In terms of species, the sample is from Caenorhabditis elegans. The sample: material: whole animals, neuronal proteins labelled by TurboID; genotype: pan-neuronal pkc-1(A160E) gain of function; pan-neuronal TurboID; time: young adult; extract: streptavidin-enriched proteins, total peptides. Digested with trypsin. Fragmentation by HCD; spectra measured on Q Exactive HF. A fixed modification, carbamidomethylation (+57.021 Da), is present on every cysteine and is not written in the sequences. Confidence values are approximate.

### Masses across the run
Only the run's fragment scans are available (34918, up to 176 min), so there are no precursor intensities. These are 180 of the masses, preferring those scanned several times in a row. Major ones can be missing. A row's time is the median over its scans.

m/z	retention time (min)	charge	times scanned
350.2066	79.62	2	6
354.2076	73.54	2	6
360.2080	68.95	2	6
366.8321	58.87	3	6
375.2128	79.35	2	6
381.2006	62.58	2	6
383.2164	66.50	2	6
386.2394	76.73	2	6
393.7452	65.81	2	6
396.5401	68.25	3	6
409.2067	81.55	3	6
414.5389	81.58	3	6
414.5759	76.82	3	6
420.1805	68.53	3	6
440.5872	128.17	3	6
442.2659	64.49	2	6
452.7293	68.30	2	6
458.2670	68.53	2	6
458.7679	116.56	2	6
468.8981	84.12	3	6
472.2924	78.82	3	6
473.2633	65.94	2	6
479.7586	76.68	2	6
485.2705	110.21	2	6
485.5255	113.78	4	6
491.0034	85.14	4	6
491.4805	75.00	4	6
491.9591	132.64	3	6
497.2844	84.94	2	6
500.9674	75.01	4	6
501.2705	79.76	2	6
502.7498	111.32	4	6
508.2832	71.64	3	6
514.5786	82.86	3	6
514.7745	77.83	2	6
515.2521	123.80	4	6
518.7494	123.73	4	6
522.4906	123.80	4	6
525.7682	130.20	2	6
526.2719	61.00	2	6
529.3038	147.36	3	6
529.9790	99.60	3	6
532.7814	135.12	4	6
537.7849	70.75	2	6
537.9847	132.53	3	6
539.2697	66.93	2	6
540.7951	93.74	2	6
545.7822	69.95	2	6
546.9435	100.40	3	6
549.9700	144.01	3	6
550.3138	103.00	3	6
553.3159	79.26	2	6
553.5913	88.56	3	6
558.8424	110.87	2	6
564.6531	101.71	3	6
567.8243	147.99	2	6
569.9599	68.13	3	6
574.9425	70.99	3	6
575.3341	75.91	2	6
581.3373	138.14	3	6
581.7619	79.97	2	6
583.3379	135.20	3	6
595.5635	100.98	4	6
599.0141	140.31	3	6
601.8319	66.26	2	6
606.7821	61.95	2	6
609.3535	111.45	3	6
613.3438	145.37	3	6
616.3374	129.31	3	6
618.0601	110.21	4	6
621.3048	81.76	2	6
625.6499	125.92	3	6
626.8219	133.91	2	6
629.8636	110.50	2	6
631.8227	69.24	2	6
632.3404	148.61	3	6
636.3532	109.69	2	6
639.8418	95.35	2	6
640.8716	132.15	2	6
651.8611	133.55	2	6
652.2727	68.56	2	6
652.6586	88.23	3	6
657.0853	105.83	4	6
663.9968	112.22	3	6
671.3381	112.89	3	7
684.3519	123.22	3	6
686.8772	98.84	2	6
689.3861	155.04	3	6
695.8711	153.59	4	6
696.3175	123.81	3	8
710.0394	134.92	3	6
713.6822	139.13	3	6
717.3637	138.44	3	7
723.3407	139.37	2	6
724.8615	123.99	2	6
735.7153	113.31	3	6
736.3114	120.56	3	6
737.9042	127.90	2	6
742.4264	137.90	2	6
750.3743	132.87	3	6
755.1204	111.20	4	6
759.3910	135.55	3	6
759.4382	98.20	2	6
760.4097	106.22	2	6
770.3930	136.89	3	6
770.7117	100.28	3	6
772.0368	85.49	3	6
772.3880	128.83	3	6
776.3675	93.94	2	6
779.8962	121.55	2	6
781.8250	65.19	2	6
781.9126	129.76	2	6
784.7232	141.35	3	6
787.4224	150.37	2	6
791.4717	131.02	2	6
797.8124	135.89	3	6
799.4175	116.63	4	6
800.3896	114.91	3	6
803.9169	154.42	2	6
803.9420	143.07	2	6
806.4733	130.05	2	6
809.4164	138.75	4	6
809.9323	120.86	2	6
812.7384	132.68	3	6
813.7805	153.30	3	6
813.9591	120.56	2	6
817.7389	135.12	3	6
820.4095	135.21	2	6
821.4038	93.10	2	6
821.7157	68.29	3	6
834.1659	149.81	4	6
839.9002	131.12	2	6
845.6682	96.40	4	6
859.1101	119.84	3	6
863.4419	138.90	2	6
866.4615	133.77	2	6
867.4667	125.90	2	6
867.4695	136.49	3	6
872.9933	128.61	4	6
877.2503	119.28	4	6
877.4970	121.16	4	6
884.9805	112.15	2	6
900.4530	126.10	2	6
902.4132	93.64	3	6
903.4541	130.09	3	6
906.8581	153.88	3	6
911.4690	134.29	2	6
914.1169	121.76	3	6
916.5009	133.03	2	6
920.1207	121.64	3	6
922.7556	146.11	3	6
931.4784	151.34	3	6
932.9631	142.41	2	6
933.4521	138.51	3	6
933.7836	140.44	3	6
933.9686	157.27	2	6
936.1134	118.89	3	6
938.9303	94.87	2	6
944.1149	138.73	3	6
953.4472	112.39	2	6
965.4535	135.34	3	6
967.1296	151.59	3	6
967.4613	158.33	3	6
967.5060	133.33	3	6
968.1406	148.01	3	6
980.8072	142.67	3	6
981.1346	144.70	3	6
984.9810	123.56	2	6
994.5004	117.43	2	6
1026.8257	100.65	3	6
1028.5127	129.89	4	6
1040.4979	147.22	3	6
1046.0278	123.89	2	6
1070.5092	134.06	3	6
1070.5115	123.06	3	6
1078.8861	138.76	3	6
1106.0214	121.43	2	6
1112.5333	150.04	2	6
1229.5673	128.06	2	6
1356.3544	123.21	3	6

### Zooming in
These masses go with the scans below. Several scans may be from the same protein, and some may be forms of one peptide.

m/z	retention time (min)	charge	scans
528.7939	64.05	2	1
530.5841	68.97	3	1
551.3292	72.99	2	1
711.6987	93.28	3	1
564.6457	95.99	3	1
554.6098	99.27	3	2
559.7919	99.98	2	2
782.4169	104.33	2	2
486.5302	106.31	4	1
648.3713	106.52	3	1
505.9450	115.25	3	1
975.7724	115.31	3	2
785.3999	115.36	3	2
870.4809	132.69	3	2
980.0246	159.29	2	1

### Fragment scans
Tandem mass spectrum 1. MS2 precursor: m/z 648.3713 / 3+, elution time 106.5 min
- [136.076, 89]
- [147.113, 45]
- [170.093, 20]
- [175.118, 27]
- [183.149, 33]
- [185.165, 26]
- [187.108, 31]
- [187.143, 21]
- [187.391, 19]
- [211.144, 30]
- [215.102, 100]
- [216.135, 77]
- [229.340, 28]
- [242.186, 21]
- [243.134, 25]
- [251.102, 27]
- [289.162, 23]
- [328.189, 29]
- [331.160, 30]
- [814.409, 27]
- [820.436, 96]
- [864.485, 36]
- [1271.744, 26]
Sequences that fit:
#1 SKDVIEPILKPQWYVK, 0.90
Protein: Valine--tRNA ligase (glp-4, Q9U1Q4)
Fragment annotation: 136.076 Y immonium | 147.113 y1 | 183.149 internal PI-CO | 187.108 internal DV-CO | 211.144 internal PI | 215.102 internal DV | 216.135 b2 | 242.186 internal LK | 243.134 internal IE | 331.160 b3 | 820.436 y6 | 864.485 y14++ | 1271.744 y10

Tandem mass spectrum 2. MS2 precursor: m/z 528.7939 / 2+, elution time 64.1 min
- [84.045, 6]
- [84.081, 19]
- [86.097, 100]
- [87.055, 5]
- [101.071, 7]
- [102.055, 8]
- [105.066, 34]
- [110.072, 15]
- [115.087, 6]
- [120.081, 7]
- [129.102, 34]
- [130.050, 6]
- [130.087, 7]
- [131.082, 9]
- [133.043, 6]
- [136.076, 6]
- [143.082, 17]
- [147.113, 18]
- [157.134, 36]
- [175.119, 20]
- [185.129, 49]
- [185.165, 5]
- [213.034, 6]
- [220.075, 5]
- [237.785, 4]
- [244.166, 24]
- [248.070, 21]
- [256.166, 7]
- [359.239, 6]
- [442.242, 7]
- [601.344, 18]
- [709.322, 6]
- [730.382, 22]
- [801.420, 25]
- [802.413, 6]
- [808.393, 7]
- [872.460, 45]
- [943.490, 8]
Sequences that fit:
#1 LAAAENQALR, 0.99
Protein: Laminin subunit beta-1 (lam-1, O44565)
Fragment annotation: 84.045 E-H2O immonium | 86.097 L/I immonium | 87.055 N immonium | 101.071 Q immonium | 102.055 E immonium | 115.087 internal AA-CO | 143.082 internal AA | 157.134 a2 | 175.119 y1 | 185.129 b2 | 256.166 b3 | 359.239 y3 | 601.344 y5 | 730.382 y6 | 801.420 y7 | 872.460 y8 | 943.490 y9

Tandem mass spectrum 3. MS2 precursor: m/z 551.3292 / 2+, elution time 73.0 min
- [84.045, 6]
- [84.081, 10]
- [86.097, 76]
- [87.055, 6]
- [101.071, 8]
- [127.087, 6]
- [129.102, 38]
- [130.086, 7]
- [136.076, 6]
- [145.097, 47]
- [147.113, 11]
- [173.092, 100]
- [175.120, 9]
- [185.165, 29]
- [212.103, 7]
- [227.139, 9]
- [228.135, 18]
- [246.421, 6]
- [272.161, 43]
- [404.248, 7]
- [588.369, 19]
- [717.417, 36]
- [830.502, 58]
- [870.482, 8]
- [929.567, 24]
Sequences that fit:
#1 TAVIEALKEK, 0.99
Protein: Valine--tRNA ligase (glp-4, Q9U1Q4)
Fragment annotation: 84.045 E-H2O immonium | 84.081 K-NH3 immonium | 86.097 L/I immonium | 129.102 y1-H2O | 130.086 y1-NH3 | 145.097 a2 | 147.113 y1 | 173.092 b2 | 272.161 b3 | 404.248 y3 | 588.369 y5 | 717.417 y6 | 830.502 y7 | 929.567 y8

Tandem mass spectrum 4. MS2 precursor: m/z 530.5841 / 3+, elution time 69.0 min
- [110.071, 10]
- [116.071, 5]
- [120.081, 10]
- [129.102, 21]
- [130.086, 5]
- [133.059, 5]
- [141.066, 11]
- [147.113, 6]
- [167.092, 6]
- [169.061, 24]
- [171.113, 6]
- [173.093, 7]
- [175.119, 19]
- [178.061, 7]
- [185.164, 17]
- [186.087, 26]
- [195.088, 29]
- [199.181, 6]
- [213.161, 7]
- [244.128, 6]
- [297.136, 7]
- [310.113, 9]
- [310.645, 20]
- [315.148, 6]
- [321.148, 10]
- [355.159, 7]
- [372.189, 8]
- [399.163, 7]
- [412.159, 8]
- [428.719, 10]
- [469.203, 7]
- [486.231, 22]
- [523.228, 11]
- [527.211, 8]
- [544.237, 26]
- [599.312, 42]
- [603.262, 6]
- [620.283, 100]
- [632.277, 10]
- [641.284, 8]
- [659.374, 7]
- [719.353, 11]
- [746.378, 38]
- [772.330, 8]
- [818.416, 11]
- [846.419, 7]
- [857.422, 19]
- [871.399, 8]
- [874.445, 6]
Sequences that fit:
#1 GKEDNPMVVPTCSR, 0.99
Protein: Valine--tRNA ligase (glp-4, Q9U1Q4)
Fragment annotation: 175.119 y1 | 310.645 y5++ | 321.148 b6++ | 523.228 y4 | 527.211 b5-NH3 | 544.237 b5 | 603.262 y5-NH3 | 620.283 y5 | 641.284 b6 | 719.353 y6 | 772.330 b7 | 818.416 y7 | 871.399 b8

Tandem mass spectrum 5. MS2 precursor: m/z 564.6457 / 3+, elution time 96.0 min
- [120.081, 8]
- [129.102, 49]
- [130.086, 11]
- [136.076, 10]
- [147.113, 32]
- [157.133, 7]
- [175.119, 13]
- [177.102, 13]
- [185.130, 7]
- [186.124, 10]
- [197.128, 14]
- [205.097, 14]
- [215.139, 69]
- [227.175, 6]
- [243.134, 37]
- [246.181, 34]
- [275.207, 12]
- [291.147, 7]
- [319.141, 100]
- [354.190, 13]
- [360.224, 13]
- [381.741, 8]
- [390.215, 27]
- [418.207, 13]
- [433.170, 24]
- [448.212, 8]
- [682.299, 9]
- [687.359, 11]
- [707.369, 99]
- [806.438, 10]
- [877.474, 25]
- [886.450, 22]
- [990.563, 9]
Sequences that fit:
#1 ELTGSTLIAVPGYDKK, 0.90
Protein: Valine--tRNA ligase (glp-4, Q9U1Q4)
Fragment annotation: 129.102 y1-H2O | 130.086 y1-NH3 | 136.076 Y immonium | 147.113 y1 | 157.133 internal IA-CO | 185.130 internal IA | 197.128 internal VP | 215.139 a2 | 227.175 internal LI | 243.134 b2 | 275.207 y2 | 354.190 y6++ | 433.170 internal PGYD | 707.369 y6 | 806.438 y7 | 877.474 y8 | 990.563 y9

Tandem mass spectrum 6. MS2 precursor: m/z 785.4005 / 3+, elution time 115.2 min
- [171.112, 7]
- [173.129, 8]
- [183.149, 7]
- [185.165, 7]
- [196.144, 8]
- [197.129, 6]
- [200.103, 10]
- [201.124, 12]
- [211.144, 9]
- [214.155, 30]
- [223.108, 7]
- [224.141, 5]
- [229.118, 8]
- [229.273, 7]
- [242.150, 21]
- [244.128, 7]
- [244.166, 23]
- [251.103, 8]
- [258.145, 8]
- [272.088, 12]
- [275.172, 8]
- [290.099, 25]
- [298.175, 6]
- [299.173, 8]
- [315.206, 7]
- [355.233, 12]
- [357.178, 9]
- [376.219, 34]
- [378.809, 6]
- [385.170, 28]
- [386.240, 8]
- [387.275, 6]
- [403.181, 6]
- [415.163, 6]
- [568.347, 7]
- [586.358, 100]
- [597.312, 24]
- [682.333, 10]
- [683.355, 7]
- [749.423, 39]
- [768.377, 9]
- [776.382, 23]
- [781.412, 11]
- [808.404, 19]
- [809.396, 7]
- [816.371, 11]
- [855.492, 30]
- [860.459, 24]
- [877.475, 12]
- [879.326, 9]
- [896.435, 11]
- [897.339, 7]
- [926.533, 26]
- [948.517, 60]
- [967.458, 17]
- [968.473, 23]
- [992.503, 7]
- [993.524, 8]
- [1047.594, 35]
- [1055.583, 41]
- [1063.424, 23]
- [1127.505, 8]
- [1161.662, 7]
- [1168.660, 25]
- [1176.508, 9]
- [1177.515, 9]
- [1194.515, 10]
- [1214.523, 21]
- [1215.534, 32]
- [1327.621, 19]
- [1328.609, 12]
Sequences that fit:
#1 LDDSDYTSPSIIVAQYPLTQK, 0.99
Protein: Valine--tRNA ligase (glp-4, Q9U1Q4)
Fragment annotation: 201.124 a2 | 229.118 b2 | 258.145 y2-NH3 | 275.172 y2 | 298.175 internal PSI | 299.173 internal VAQ | 376.219 y3 | 568.347 y5-H2O | 586.358 y5 | 749.423 y6 | 860.459 y7-NH3 | 877.475 y7 | 879.326 b8-H2O | 897.339 b8 | 948.517 y8 | 1047.594 y9 | 1063.424 b10-H2O | 1176.508 b11-H2O | 1177.515 b11-H2O M+1 | 1194.515 b11

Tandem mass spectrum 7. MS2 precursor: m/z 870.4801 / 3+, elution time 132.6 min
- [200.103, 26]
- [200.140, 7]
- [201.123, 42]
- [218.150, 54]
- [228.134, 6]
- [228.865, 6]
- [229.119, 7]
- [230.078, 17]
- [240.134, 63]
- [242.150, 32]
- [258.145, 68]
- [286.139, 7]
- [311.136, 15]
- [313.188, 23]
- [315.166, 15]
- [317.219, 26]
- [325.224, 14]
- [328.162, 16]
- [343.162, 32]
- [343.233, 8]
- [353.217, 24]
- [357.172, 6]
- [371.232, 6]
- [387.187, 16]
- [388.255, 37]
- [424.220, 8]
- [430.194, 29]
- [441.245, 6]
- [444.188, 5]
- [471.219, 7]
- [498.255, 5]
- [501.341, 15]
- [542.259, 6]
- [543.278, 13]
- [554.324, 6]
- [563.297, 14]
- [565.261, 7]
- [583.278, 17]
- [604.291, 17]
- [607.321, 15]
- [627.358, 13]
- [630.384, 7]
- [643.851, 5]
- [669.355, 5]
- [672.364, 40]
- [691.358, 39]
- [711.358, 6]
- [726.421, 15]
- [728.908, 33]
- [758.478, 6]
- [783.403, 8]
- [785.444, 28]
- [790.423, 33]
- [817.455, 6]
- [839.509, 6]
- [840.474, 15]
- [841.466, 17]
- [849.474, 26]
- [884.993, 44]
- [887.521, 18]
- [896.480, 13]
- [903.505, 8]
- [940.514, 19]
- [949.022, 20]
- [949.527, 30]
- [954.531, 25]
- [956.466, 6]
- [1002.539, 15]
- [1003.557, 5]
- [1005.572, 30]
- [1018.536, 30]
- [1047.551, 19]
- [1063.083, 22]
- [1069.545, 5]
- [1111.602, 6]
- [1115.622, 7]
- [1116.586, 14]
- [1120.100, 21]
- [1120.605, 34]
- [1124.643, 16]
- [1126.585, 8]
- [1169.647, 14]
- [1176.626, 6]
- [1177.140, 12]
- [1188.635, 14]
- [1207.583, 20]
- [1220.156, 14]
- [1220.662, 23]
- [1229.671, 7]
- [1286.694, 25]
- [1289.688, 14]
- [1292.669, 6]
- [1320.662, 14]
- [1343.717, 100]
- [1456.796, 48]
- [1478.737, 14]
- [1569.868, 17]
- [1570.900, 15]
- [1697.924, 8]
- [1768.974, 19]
Sequences that fit:
#1 GISLNDLQAQLLGGNLDEKEIAVAK, 0.99
Protein: Valine--tRNA ligase (glp-4, Q9U1Q4)
Fragment annotation: 200.103 internal QA | 200.140 y2-H2O | 201.123 y2-NH3 | 218.150 y2 | 228.134 internal LN | 229.119 internal DL | 230.078 internal ND | 240.134 b3-H2O | 258.145 b3 | 313.188 internal LQA | 315.166 internal SLN | 317.219 y3 | 328.162 internal QAQ | 343.162 internal LND | 343.233 a4 | 353.217 b4-H2O | 371.232 b4 | 387.187 internal EKE | 388.255 y4 | 430.194 internal SLND | 441.245 internal LQAQ | 471.219 internal NDLQ | 501.341 y5 | 583.278 b6-NH3 | 630.384 y6 | 643.851 y12++ | 672.364 y13++ | 728.908 y14++ | 758.478 y7 | 785.444 y15++ | 840.474 y16-H2O++ | 849.474 y16++ | 884.993 y17++ | 887.521 y8 | 940.514 y18-NH3++ | 949.022 y18++ | 949.527 y18++ M+1 | 1002.539 y9 | 1005.572 y19++ | 1063.083 y20++ | 1111.602 b21++ | 1115.622 y10 | 1120.100 y21++ | 1120.605 y21++ M+1 | 1176.626 y22++ | 1220.156 y23++ | 1220.662 y23++ M+1 | 1229.671 y11 | 1286.694 y12 | 1343.717 y13 | 1456.796 y14 | 1569.868 y15 | 1697.924 y16 | 1768.974 y17
Probable second peptide in the scan: LQVEHPITECITGIDIVQQM(ox)LR (3+), giving 242.150 b2 | 563.297 y4 | 607.321 b5 | 691.358 y5 | 790.423 y6 | 817.455 b7 | 903.505 y7 | 1018.536 y8 | 1047.551 b9 | 1188.635 y10 | 1207.583 b10 | 1289.688 y11 | 1320.662 b11 | 1478.737 b13

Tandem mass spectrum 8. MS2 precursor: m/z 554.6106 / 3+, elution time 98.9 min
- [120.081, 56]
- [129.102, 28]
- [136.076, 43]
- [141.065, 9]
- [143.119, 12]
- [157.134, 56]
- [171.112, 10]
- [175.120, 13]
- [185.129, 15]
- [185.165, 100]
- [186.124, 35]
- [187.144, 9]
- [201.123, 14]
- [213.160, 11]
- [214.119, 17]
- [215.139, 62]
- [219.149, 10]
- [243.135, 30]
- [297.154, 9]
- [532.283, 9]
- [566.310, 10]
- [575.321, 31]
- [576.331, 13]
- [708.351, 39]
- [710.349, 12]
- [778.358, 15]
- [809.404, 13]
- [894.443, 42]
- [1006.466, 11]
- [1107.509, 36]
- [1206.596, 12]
Sequences that fit:
#1 IENVVTEVMDDKNR, 0.99
Protein: Laminin subunit beta-1 (lam-1, O44565)
Fragment annotation: 175.120 y1 | 215.139 a2 | 243.135 b2 | 532.283 y4 | 710.349 y12++ | 778.358 y6 | 1006.466 y8 | 1107.509 y9 | 1206.596 y10

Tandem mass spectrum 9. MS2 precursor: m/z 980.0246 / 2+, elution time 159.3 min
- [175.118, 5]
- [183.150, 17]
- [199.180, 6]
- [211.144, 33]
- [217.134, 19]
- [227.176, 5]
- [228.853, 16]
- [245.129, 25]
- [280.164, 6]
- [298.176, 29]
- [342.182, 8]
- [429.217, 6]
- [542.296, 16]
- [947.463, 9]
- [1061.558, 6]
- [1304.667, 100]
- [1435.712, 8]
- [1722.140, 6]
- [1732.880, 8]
Sequences that fit:
#1 LISPLMPFISEELWQR, 0.90
Protein: Valine--tRNA ligase (glp-4, Q9U1Q4)
Fragment annotation: 175.118 y1 | 183.150 internal PL-CO | 199.180 a2 | 211.144 internal PL | 217.134 internal PF-CO | 227.176 b2 | 245.129 internal PF | 280.164 internal ISP-H2O | 298.176 internal ISP | 429.217 internal ELW | 947.463 y7 | 1304.667 y10 | 1435.712 y11 | 1732.880 y14

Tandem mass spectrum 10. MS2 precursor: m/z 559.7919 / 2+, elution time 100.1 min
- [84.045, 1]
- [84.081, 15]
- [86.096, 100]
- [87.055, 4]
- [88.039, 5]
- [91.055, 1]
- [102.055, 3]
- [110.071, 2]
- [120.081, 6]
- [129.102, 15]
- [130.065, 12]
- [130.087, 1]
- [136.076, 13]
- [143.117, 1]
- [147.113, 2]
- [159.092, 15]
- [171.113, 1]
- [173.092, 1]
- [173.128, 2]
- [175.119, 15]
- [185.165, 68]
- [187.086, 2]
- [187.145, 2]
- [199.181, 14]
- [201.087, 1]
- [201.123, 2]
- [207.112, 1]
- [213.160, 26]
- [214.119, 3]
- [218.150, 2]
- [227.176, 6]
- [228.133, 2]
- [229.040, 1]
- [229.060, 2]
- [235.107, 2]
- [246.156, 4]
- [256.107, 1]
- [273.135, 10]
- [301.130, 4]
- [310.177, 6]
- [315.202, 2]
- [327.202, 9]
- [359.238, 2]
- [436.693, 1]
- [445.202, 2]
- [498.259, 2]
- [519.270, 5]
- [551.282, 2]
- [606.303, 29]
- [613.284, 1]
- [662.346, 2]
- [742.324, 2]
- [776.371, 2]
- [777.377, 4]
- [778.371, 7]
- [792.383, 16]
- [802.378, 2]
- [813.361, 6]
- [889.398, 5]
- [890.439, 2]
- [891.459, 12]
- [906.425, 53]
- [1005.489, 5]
Sequences that fit:
#1 LVNWSCALR, 0.99
Protein: Valine--tRNA ligase (glp-4, Q9U1Q4)
Fragment annotation: 86.096 L/I immonium | 87.055 N immonium | 159.092 W immonium | 175.119 y1 | 185.165 a2 | 213.160 b2 | 214.119 internal VN | 273.135 internal NW-CO | 301.130 internal NW | 310.177 b3-NH3 | 327.202 b3 | 359.238 y3 | 445.202 y7-NH3++ | 519.270 y4 | 551.282 parent-NH3++ | 606.303 y5 | 792.383 y6 | 889.398 y7-NH3 | 906.425 y7 | 1005.489 y8
Probable second peptide in the scan: VLNSYWVAEDSTYK (3+), giving 147.113 y1 | 498.259 y4 | 613.284 y5 | 742.324 y6 | 813.361 y7

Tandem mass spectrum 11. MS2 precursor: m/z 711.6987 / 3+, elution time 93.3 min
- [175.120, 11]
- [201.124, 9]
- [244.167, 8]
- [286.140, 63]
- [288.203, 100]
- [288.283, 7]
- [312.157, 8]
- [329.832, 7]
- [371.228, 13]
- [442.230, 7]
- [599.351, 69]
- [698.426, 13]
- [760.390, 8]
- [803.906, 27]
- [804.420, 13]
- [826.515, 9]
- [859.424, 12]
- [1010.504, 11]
Sequences that fit:
#1 IGDIQSSADYEQKVPVDIR, 0.99
Protein: Valine--tRNA ligase (glp-4, Q9U1Q4)
Fragment annotation: 175.120 y1 | 286.140 b3 | 288.203 y2 | 312.157 internal PVD | 599.351 y5 | 698.426 y6 | 760.390 y13++ | 803.906 y14++ | 826.515 y7 | 859.424 y15-NH3++ | 1010.504 y18++

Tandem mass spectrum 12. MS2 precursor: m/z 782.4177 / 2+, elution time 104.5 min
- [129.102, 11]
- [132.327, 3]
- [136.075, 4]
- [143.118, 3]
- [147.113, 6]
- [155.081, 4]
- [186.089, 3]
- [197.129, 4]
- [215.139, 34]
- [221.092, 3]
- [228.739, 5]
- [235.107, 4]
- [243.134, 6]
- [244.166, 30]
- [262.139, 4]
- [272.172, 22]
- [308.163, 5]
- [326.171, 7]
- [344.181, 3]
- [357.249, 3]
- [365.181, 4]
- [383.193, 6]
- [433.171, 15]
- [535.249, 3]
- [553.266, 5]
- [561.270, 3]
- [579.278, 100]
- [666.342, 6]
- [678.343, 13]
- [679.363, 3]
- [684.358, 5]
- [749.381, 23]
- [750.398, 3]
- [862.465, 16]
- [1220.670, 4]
Compared with scan 5, the neutral mass is about 128.09 Da lighter. The peaks in common include that scan's b2 and y1. Shifted by that mass: scan 5's y6 to 579.278 (y5 here), y7 to 678.343 (y6 here), y8 to 749.381 (y7 here), y9 to 862.465 (y8 here).
Sequences that fit:
#1 ELTGSTLIAVPGYDK, 0.99
Protein: Valine--tRNA ligase (glp-4, Q9U1Q4)
Fragment annotation: 129.102 y1-H2O | 136.075 Y immonium | 147.113 y1 | 155.081 internal PG | 197.129 internal VP | 215.139 a2 | 221.092 internal GY | 243.134 b2 | 262.139 y2 | 326.171 b3-H2O | 344.181 b3 | 383.193 b4-H2O | 433.171 internal PGYD | 561.270 y5-H2O | 579.278 y5 | 678.343 y6 | 684.358 b7-H2O | 749.381 y7 | 862.465 y8

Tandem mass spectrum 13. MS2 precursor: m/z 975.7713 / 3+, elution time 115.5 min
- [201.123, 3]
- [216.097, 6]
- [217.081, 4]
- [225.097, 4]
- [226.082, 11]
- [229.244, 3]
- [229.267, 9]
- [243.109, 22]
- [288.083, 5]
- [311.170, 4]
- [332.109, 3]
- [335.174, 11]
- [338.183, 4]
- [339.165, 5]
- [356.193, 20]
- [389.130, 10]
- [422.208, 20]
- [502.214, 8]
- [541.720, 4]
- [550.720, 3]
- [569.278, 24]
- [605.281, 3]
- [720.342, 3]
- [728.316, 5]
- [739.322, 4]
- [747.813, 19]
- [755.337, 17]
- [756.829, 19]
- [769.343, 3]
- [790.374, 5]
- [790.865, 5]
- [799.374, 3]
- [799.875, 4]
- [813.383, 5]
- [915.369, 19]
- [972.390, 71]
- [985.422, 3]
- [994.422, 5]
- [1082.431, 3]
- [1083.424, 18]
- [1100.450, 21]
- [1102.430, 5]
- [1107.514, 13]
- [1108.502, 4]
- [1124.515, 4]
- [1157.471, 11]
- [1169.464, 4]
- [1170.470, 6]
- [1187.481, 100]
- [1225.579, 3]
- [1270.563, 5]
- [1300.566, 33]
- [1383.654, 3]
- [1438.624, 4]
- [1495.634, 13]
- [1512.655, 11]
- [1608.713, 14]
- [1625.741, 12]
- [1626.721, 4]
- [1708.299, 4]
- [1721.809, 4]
Sequences that fit:
#1 QNLPFHNCITDDGLISQGCGEFSGMK, 0.99
Protein: Valine--tRNA ligase (glp-4, Q9U1Q4)
Fragment annotation: 201.123 internal IS | 216.097 internal SQ | 217.081 internal TD | 225.097 b2-H2O | 226.082 b2-NH3 | 243.109 b2 | 288.083 internal DDG | 332.109 internal TDD | 335.174 y3 | 338.183 b3-H2O | 339.165 b3-NH3 | 356.193 b3 | 389.130 internal TDDG | 422.208 y4 | 541.720 y10-H2O++ | 569.278 y5 | 720.342 b6-NH3 | 728.316 b12++ | 755.337 y7 | 756.829 b13++ | 769.343 internal PFHNCI | 915.369 y8 | 972.390 y9 | 994.422 b8-NH3 | 1082.431 y10-H2O | 1083.424 y10-NH3 | 1100.450 y10 | 1107.514 b9-NH3 | 1169.464 y11-H2O | 1170.470 y11-H2O M+1 | 1187.481 y11 | 1225.579 b10 | 1300.566 y12 | 1495.634 b13-NH3 | 1512.655 b13 | 1608.713 b14-NH3 | 1625.741 b14 | 1721.809 b15-NH3

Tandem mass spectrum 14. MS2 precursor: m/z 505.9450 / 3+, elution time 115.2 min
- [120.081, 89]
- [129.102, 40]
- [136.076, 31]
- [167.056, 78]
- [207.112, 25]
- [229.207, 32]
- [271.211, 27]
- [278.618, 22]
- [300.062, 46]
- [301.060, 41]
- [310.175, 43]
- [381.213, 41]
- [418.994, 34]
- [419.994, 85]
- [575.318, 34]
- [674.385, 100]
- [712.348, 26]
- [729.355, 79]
Sequences that fit:
#1 KIEFGVLNSFAYK, 0.90
Protein: Valine--tRNA ligase (glp-4, Q9U1Q4)
Fragment annotation: 120.081 F immonium | 129.102 y1-H2O | 136.076 Y immonium | 310.175 y2 | 381.213 y3 | 575.318 b5 | 674.385 b6 | 729.355 y6

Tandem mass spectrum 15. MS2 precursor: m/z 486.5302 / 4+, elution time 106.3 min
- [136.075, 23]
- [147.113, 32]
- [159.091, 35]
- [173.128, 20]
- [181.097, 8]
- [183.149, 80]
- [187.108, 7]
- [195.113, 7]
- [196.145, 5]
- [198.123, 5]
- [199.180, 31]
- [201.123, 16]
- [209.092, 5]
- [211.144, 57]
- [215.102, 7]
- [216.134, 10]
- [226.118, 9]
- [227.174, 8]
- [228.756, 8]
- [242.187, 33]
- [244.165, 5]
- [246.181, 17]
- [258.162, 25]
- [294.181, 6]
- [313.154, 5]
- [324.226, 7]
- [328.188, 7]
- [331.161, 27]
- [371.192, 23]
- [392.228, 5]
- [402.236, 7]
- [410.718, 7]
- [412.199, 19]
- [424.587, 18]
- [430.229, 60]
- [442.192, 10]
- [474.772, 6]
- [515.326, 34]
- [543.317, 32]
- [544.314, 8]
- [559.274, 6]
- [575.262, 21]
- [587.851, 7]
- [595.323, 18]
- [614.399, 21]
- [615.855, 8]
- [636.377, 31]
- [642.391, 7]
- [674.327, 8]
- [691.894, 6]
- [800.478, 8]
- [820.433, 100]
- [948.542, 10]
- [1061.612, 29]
Same neutral mass as scan 1, at another charge and at about the same time. Recurring here: that scan's b2, b3, y1 and y6.
Sequences that fit:
#1 SKDVIEPILKPQWYVK, 0.99
Protein: Valine--tRNA ligase (glp-4, Q9U1Q4)
Fragment annotation: 136.075 Y immonium | 147.113 y1 | 159.091 W immonium | 183.149 internal PI-CO | 187.108 internal DV-CO | 198.123 b2-H2O | 199.180 internal IL-CO | 211.144 internal PI | 215.102 internal DV | 216.134 b2 | 226.118 internal PQ | 227.174 internal IL | 242.187 internal LK | 246.181 y2 | 313.154 b3-H2O | 324.226 internal PIL | 328.188 internal DVI | 331.161 b3 | 402.236 a4 | 410.718 y6++ | 412.199 internal PQW | 424.587 y10+++ | 430.229 b4 | 474.772 y7++ | 543.317 b5 | 575.262 internal PQWY | 587.851 y9++ | 595.323 y4 | 636.377 y10++ | 674.327 internal PQWYV | 691.894 y11-H2O++ | 820.433 y6 | 1061.612 y8

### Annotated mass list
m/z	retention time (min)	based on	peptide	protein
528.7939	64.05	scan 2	LAAAENQALR	lam-1
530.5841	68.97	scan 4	GKEDNPMVVPTCSR	glp-4
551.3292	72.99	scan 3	TAVIEALKEK	glp-4
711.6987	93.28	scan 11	IGDIQSSADYEQKVPVDIR	glp-4
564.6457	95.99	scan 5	ELTGSTLIAVPGYDKK	glp-4
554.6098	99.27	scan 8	IENVVTEVMDDKNR	lam-1
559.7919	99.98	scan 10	LVNWSCALR	glp-4
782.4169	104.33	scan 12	ELTGSTLIAVPGYDK	glp-4
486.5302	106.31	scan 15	SKDVIEPILKPQWYVK	glp-4
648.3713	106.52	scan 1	SKDVIEPILKPQWYVK	glp-4
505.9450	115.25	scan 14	KIEFGVLNSFAYK	glp-4
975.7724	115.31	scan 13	QNLPFHNCITDDGLISQGCGEFSGMK	glp-4
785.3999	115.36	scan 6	LDDSDYTSPSIIVAQYPLTQK	glp-4
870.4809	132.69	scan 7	GISLNDLQAQLLGGNLDEKEIAVAK	glp-4
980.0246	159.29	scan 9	LISPLMPFISEELWQR	glp-4

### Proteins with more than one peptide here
- Scans 1, 3, 4, 5, 6, 7, 9, 10, 11, 12, 13, 14 and 15: 12 peptides of Valine--tRNA ligase (glp-4, Q9U1Q4). These scans cover residues 257-265, 277-304, 389-414, 420-429, 434-463, 659-683, 840-855, 859-879 and 1004-1022 of its 1050 residues.
- Scans 2 and 8: 2 peptides of Laminin subunit beta-1 (lam-1, O44565). These scans cover residues 100-113 and 1357-1366 of its 1790 residues.